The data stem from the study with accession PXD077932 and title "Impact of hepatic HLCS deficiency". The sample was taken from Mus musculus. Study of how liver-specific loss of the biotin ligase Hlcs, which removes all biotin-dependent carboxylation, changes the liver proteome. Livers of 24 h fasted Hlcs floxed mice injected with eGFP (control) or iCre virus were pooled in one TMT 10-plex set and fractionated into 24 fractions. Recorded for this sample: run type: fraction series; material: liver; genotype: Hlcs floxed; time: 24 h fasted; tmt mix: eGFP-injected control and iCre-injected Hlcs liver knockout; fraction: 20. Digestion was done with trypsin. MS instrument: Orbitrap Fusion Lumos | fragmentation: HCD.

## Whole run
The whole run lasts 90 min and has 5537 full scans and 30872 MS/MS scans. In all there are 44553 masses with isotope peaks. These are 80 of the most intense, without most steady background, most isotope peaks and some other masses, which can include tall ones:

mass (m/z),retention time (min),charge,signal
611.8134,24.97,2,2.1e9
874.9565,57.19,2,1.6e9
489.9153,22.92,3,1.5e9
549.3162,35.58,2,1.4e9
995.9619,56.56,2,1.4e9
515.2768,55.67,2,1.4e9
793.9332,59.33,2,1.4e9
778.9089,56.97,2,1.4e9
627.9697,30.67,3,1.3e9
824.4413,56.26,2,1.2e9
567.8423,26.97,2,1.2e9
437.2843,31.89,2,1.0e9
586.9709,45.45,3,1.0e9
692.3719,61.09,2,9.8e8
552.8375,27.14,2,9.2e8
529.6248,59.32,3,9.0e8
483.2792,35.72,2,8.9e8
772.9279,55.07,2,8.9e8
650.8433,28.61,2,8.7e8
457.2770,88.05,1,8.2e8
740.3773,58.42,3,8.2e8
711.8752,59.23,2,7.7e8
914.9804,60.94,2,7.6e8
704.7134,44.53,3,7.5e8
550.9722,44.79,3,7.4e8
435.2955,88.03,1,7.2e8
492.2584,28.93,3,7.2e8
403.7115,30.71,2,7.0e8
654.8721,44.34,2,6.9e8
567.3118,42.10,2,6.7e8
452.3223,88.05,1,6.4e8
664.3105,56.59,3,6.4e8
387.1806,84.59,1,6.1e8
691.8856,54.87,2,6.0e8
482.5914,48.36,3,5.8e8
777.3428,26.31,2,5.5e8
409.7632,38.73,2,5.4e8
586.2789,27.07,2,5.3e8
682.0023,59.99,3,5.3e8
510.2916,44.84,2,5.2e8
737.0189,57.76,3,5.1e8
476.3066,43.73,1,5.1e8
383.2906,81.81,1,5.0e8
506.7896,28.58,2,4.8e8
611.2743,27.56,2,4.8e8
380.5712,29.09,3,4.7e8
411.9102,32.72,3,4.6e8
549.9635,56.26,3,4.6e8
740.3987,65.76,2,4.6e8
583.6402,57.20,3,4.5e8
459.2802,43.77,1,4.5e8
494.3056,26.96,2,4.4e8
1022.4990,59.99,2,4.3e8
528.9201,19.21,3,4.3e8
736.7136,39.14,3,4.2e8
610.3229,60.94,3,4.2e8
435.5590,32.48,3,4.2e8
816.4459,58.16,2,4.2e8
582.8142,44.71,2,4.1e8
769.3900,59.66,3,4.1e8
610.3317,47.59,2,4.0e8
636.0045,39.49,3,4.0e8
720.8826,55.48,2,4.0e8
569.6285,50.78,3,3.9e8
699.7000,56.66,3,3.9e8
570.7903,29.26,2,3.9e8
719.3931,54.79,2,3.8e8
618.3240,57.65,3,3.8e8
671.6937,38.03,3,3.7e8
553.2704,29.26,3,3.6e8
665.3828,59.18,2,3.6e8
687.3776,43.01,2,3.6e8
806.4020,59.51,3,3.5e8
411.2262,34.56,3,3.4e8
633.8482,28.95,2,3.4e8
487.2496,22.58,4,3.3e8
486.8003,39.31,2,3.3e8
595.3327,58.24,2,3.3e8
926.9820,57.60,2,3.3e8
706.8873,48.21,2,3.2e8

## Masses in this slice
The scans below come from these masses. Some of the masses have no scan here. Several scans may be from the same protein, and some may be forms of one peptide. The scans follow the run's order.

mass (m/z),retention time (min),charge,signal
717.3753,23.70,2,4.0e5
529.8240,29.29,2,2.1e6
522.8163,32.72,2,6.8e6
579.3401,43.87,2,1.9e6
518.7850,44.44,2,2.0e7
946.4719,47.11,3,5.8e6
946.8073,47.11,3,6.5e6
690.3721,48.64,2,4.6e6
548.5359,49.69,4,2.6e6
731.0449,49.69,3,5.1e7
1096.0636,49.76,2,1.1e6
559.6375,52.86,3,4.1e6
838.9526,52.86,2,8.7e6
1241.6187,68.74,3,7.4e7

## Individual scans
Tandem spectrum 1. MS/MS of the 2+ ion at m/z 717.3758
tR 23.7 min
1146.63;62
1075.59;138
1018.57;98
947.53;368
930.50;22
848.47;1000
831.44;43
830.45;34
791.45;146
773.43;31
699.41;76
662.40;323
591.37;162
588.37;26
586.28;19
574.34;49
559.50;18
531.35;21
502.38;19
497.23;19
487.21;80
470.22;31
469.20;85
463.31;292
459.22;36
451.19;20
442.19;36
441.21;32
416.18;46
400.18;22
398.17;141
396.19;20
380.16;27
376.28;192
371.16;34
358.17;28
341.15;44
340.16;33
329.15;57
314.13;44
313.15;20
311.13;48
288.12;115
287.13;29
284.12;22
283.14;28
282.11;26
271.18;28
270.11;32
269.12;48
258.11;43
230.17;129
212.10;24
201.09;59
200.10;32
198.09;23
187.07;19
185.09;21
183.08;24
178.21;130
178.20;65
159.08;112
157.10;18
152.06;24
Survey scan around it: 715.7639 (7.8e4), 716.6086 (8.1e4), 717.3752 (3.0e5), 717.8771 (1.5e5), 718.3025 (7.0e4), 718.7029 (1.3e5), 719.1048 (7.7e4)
Identified fragments: y1 at 376.28, y2 at 463.31, y3 at 591.37, y4 at 662.40, y5 at 791.45, y6 at 848.47, y7 at 947.53, y8 at 1018.57, y9 at 1075.59, y10 at 1146.63, b2 at 159.08, b3 at 288.12, b5 at 416.18, b6 at 487.21, b7 at 586.28, y3-NH3 at 574.34, y5-H2O at 773.43, y6-H2O at 830.45, y6-NH3 at 831.44, y7-NH3 at 930.50, b3-H2O at 270.11, b4-H2O at 341.15, b5-H2O at 398.17, b6-H2O at 469.20, a6 at 459.22, internal VG at 157.10, internal AE-H2O at 183.08, internal GE at 187.07, internal AQ at 200.10, internal AE at 201.09, internal EAG at 258.11, internal AQS-H2O at 269.12, internal AQS at 287.13, internal EAQ-H2O at 311.13, internal EAQ at 329.15, cleaved tag at 230.17
Possible peptides: {"SAEAGAVGEAQSK(tmt)": "99%"}

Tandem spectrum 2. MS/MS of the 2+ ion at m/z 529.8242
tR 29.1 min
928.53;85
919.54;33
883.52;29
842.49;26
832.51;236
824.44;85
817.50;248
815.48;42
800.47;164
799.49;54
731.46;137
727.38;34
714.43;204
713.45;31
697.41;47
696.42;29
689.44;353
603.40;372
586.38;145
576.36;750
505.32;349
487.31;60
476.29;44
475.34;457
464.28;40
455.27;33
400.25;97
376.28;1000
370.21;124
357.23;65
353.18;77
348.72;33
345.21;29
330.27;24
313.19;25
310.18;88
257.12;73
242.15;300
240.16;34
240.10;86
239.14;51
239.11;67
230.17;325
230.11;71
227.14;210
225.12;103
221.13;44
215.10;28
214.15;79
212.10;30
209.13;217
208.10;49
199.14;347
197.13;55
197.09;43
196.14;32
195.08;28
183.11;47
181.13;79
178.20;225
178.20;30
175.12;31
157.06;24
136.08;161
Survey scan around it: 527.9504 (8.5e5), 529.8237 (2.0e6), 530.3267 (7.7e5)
Identified fragments: y1 at 376.28, y2 at 505.32, y3 at 576.36, y4 at 689.44, y5 at 817.50, b2 at 242.15, b3 at 370.21, y2-H2O at 487.31, y5-H2O at 799.49, y5-NH3 at 800.47, y5-H2O++ at 400.25, y6-NH3 at 928.53, y6-H2O++ at 464.28, b2-NH3 at 225.12, b3-NH3 at 353.18, a2 at 214.15, internal QQ at 257.12, internal QLA at 313.19, cleaved tag at 230.17
Possible peptides: {"LQQLAEK(tmt)": "99%"}

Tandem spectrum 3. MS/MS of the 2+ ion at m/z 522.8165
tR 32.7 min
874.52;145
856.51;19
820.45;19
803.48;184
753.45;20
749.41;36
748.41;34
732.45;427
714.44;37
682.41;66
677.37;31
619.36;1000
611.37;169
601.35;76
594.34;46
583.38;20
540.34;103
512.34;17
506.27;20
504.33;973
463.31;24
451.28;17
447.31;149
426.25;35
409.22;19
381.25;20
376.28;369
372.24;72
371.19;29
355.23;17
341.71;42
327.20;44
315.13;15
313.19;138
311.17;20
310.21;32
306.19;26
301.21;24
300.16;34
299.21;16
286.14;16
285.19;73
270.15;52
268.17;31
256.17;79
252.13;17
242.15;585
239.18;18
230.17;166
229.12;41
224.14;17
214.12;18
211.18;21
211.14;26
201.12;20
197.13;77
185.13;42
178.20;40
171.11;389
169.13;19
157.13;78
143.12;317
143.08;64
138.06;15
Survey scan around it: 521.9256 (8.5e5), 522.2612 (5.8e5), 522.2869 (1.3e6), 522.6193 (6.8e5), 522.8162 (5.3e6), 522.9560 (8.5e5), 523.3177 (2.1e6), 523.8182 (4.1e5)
Identified fragments: y1 at 376.28, y2 at 447.31, y3 at 504.33, y4 at 619.36, y5 at 732.45, y6 at 803.48, y7 at 874.52, b2 at 171.11, b3 at 242.15, b4 at 313.19, y4-H2O at 601.35, y5-H2O at 714.44, y7-H2O at 856.51, b3-H2O at 224.14, a2 at 143.12, a4 at 285.19, internal AA at 143.08, internal AL-CO at 157.13, internal AL at 185.13, internal LD-CO at 201.12, internal LD at 229.12, internal AAL at 256.17, internal LDG at 286.14, internal ALD at 300.16, internal VAAL at 355.23, internal AALD at 371.19, cleaved tag at 230.17
Possible peptides: {"AVAALDGAK(tmt)": "99%"}

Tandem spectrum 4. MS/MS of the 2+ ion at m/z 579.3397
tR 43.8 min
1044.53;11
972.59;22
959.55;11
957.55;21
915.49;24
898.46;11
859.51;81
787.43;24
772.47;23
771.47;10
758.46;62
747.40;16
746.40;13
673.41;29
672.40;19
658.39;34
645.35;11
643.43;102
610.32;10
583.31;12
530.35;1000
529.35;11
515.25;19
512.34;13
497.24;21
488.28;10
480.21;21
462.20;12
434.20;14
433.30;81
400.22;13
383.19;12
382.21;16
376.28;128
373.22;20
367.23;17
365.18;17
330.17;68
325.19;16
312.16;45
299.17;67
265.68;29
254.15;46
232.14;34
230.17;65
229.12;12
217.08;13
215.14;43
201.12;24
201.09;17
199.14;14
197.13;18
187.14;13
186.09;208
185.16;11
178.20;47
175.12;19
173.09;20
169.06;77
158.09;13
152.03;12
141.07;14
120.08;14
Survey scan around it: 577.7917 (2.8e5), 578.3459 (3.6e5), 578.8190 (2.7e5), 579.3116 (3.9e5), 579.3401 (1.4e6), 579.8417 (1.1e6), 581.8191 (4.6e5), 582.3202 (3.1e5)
Identified fragments: y1 at 376.28, y2 at 433.30, y3 at 530.35, y4 at 643.43, y5 at 758.46, y6 at 859.51, y7 at 972.59, b2 at 186.09, b3 at 299.17, b4 at 400.22, b5 at 515.25, y3-H2O at 512.34, b2-NH3 at 169.06, b4-H2O at 382.21, b4-NH3 at 383.19, b5-H2O at 497.24, b6-H2O at 610.32, a2 at 158.09, internal LT-CO at 187.14, internal LT-H2O at 197.13, internal DI-CO at 201.12, internal LT at 215.14, internal TD at 217.08, internal DI at 229.12, internal LTD-H2O at 312.16, internal LTD at 330.17, cleaved tag at 230.17
Possible peptides: {"GQLTDIPGK(tmt)": "99%"}

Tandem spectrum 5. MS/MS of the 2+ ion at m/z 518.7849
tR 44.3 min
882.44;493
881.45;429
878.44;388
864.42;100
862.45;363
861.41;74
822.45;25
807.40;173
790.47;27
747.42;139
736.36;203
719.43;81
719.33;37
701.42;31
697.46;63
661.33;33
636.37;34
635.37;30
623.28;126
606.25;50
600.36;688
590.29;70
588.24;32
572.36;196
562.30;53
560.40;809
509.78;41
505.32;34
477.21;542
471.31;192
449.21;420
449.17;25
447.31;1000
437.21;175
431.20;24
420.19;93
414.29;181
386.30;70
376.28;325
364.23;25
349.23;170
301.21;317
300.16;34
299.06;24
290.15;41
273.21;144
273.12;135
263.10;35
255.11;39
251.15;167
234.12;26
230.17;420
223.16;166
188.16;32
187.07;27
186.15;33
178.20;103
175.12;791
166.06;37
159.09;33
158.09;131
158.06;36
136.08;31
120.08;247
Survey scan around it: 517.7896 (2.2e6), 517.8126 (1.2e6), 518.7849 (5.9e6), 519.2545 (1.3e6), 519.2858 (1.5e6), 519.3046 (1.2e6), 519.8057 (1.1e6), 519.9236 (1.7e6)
Identified fragments: y1 at 175.12, y2 at 290.15, y3 at 437.21, y5 at 623.28, y6 at 736.36, b1 at 301.21, b2 at 414.29, b3 at 471.31, b4 at 600.36, b5 at 747.42, b6 at 862.45, y1-NH3 at 158.09, y2-NH3 at 273.12, y3-NH3 at 420.19, y5-NH3 at 606.25, y6-NH3 at 719.33, a1 at 273.21, a2 at 386.30, a4 at 572.36, a5 at 719.43, precursor-H2O++ at 509.78, internal IGE at 300.16, internal GEFD at 449.17, F immonium at 120.08, cleaved tag at 230.17
Possible peptides: {"(tmt)-AIGEFDR": "99%"}

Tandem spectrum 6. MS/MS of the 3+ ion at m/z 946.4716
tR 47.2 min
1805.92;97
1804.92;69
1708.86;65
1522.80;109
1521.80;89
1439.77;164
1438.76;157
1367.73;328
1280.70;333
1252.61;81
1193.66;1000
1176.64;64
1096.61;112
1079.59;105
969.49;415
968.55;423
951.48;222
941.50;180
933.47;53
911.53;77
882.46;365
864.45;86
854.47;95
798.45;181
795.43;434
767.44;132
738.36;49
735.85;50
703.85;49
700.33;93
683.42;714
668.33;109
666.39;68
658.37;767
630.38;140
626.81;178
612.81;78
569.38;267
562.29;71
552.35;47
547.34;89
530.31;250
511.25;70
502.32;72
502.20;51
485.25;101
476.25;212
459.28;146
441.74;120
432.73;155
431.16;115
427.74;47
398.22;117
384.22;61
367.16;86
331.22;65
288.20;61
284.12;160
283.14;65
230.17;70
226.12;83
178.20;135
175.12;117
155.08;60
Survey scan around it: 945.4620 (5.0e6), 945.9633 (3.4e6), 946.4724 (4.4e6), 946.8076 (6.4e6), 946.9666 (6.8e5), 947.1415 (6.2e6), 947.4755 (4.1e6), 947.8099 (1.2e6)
Identified fragments: y1 at 175.12, y2 at 288.20, y5 at 569.38, y6 at 683.42, y7 at 798.45, y8 at 911.53, y9 at 968.55, y10 at 1096.61, y11 at 1193.66, y12 at 1280.70, y13 at 1367.73, y14 at 1438.76, b1 at 331.22, b2 at 459.28, b3 at 530.31, b4 at 658.37, b5 at 795.43, b5++ at 398.22, b6 at 882.46, b6++ at 441.74, b7 at 969.49, b7++ at 485.25, b9++ at 562.29, b10 at 1252.61, b10++ at 626.81, b11++ at 700.33, b12++ at 735.85, y5-NH3 at 552.35, y6-NH3 at 666.39, y10-NH3 at 1079.59, y11-NH3 at 1176.64, y15-CH4SO at 1521.80, y18-CH4SO at 1804.92, b6-H2O at 864.45, b6-H2O++ at 432.73, b7-H2O at 951.48, b7-H2O++ at 476.25, a3 at 502.32, a4 at 630.38, a5 at 767.44, a6 at 854.47, a7 at 941.50, internal PG at 155.08, internal PQ at 226.12, internal PQG at 283.14, internal PGE at 284.12, internal PGEM(ox) at 431.16, internal PGEM(ox)A at 502.20, internal PQGLD at 511.25, cleaved tag at 230.17, y14 iso1 at 1439.77, y15-CH4SO iso1 at 1522.80, y18-CH4SO iso1 at 1805.92
Possible peptides: {"(tmt)-TQAQHSSPGEM(ox)ASSPQGLDNPALLR": "99%"}

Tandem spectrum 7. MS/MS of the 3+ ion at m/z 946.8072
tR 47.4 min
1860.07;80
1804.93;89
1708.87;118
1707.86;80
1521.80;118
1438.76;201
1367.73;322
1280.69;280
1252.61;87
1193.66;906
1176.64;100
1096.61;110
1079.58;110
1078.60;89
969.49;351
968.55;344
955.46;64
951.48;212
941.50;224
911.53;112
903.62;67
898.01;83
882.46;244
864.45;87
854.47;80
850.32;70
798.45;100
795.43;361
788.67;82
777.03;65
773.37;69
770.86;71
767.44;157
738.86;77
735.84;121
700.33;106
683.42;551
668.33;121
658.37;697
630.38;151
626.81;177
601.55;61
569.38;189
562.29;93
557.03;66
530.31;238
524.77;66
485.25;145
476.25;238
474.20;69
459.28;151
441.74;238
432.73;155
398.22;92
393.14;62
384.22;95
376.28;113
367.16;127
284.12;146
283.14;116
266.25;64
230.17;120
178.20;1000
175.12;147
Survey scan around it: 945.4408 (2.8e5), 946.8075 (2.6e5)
Identified fragments: y1 at 175.12, y5 at 569.38, y6 at 683.42, y7 at 798.45, y8 at 911.53, y9 at 968.55, y10 at 1096.61, y11 at 1193.66, y12 at 1280.69, y13 at 1367.73, y14 at 1438.76, b2 at 459.28, b3 at 530.31, b4 at 658.37, b5 at 795.43, b5++ at 398.22, b6 at 882.46, b6++ at 441.74, b7 at 969.49, b7++ at 485.25, b9++ at 562.29, b10 at 1252.61, b10++ at 626.81, b11++ at 700.33, b12++ at 735.84, y10-H2O at 1078.60, y10-NH3 at 1079.58, y11-NH3 at 1176.64, y15-CH4SO at 1521.80, y17-CH4SO at 1707.86, y18-CH4SO at 1804.93, b6-H2O at 864.45, b6-H2O++ at 432.73, b7-H2O at 951.48, b7-H2O++ at 476.25, b8-H2O++ at 524.77, a4 at 630.38, a5 at 767.44, a6 at 854.47, a7 at 941.50, internal PQG at 283.14, internal PGE at 284.12, internal M(ox)ASS at 393.14, cleaved tag at 230.17, y17-CH4SO iso1 at 1708.87
Possible peptides: {"(tmt)-TQAQHSSPGEM(ox)ASSPQGLDNPALLR picked at isotope +1": "99%"}

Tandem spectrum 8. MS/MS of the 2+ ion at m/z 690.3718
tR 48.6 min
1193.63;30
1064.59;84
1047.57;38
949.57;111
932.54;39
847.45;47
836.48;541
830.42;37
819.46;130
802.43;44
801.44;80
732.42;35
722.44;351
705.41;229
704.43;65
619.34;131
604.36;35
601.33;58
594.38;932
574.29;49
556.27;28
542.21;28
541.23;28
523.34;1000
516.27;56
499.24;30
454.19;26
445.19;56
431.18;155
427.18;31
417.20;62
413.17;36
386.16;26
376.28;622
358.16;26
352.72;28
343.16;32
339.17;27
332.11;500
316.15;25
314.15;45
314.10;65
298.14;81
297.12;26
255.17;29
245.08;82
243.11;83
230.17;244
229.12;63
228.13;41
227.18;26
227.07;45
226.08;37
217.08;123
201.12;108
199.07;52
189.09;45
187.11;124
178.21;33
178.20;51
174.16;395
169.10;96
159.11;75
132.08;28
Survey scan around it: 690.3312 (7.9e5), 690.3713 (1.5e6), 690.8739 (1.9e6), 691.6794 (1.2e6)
Identified fragments: y1 at 376.28, y2 at 523.34, y3 at 594.38, y4 at 722.44, y5 at 836.48, y6 at 949.57, y7 at 1064.59, y8 at 1193.63, b2 at 187.11, b3 at 316.15, b4 at 431.18, y4-H2O at 704.43, y4-NH3 at 705.41, y5-NH3 at 819.46, y6-NH3 at 932.54, y7-NH3 at 1047.57, b2-H2O at 169.10, b3-H2O at 298.14, b4-H2O at 413.17, a2 at 159.11, internal SE-CO at 189.09, internal SE-H2O at 199.07, internal DL-CO at 201.12, internal SE at 217.08, internal ED-H2O at 227.07, internal LN at 228.13, internal DL at 229.12, internal NQ at 243.11, internal ED at 245.08, internal SED-H2O at 314.10, internal NQA at 314.15, internal SED at 332.11, internal DLN at 343.16, internal EDL at 358.16, internal SEDL at 445.19, cleaved tag at 230.17
Possible peptides: {"VSEDLNQAFK(tmt)": "99%"}

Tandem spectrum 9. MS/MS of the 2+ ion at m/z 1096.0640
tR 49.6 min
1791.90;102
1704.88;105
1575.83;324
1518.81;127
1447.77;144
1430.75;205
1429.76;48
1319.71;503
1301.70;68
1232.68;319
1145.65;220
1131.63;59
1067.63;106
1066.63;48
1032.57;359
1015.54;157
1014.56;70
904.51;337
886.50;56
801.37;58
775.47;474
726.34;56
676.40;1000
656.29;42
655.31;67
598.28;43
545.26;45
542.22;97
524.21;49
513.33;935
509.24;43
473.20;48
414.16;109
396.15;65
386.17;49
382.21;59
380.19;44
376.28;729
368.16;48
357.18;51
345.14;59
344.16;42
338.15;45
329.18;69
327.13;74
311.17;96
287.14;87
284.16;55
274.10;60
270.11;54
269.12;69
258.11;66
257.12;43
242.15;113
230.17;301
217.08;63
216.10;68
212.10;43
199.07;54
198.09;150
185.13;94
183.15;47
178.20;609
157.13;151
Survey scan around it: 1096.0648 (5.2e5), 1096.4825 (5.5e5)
Identified fragments: y1 at 376.28, y2 at 513.33, y3 at 676.40, y4 at 775.47, y5 at 904.51, y6 at 1032.57, y7 at 1145.65, y8 at 1232.68, y9 at 1319.71, y10 at 1447.77, y11 at 1518.81, y12 at 1575.83, y13 at 1704.88, y14 at 1791.90, b2 at 185.13, b3 at 242.15, b4 at 329.18, y5-H2O at 886.50, y6-H2O at 1014.56, y6-NH3 at 1015.54, y9-H2O at 1301.70, y10-H2O at 1429.76, y10-NH3 at 1430.75, b4-H2O at 311.17, b5-H2O at 382.21, b7-H2O at 598.28, b8-H2O at 655.31, b9-H2O at 726.34, a2 at 157.13, internal QS-H2O at 198.09, internal SE-H2O at 199.07, internal QS at 216.10, internal SE at 217.08, internal GAQ at 257.12, internal QE at 258.11, internal AQS-H2O at 269.12, internal SEG at 274.10, internal AQS at 287.14, internal GAQS at 344.16, internal ASEG at 345.14, internal QEV at 357.18, internal EGAQ at 386.17, cleaved tag at 230.17
Possible peptides: {"AIGSASEGAQSSLQEVYHK(tmt)": "99%"}

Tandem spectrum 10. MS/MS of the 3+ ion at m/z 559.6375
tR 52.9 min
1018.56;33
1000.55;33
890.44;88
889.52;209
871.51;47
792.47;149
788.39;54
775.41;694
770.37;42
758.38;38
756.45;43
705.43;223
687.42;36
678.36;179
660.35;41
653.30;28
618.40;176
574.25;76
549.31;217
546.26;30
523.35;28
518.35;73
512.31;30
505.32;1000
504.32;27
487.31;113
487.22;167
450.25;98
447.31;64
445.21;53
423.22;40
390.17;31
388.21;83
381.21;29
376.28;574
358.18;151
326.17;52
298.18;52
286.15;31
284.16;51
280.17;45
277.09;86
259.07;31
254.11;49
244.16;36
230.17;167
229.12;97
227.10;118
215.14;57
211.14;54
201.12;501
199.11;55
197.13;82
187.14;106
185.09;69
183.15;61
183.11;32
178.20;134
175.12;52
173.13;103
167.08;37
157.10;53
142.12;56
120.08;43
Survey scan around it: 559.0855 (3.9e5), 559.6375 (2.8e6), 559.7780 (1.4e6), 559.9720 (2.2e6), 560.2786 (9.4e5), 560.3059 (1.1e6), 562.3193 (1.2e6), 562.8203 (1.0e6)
Identified fragments: y1 at 376.28, y2 at 505.32, y3 at 618.40, y4 at 705.43, y5 at 792.47, y6 at 889.52, y7 at 1018.56, b2 at 215.14, b5 at 512.31, b7 at 788.39, y2-H2O at 487.31, y2-H2O++ at 244.16, y4-H2O at 687.42, y6-H2O at 871.51, y7-H2O at 1000.55, b2-H2O at 197.13, b3-H2O at 284.16, b4-H2O at 381.21, b7-H2O at 770.37, a2 at 187.14, internal SP-CO at 157.10, internal SP-H2O at 167.08, internal SI-CO at 173.13, internal SI-H2O at 183.11, internal PL-CO at 183.15, internal SP at 185.09, internal EP-CO at 199.11, internal SI at 201.12, internal PL at 211.14, internal EP at 227.10, internal M(ox)E-H2O at 259.07, internal M(ox)E at 277.09, internal SPL-H2O at 280.17, internal SPL at 298.18, internal PLM(ox) at 358.18, internal LM(ox)E at 390.17, internal SPLM(ox) at 445.21, internal PLM(ox)E at 487.22, cleaved tag at 230.17
Possible peptides: {"ITSPLM(ox)EPSSIEK(tmt)": "99%"}

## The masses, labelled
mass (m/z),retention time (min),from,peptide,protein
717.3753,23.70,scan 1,SAEAGAVGEAQSK(tmt),Dhx29
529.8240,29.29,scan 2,LQQLAEK(tmt),Uap1 (or a close relative)
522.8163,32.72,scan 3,AVAALDGAK(tmt),Cth
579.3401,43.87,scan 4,GQLTDIPGK(tmt),Lpcat3
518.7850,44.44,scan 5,(tmt)-AIGEFDR,Uap1
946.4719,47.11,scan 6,(tmt)-TQAQHSSPGEM(ox)ASSPQGLDNPALLR,Ddi2
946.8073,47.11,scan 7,(tmt)-TQAQHSSPGEM(ox)ASSPQGLDNPALLR picked at isotope +1,Ddi2
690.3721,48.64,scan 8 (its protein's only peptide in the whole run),VSEDLNQAFK(tmt),Cul5 (rests on one peptide)
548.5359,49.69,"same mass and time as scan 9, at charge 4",AIGSASEGAQSSLQEVYHK(tmt),Psma5
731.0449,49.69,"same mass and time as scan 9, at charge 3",AIGSASEGAQSSLQEVYHK(tmt),Psma5
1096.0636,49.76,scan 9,AIGSASEGAQSSLQEVYHK(tmt),Psma5
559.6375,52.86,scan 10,ITSPLM(ox)EPSSIEK(tmt),Psma5
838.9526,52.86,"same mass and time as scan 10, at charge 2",ITSPLM(ox)EPSSIEK(tmt),Psma5
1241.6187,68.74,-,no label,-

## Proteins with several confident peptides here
- Scans 2 and 5: 2 peptides of UDP-N-acetylhexosamine pyrophosphorylase (Uap1, Q91YN5). These scans cover residues 52-58 and 146-152 of its 522 residues. 1 of the peptides could also come from a close relative.
- Scans 9 and 10: 2 peptides of Proteasome subunit alpha type-5 (Psma5, Q9Z2U1). These scans cover residues 54-66 and 169-187 of its 241 residues.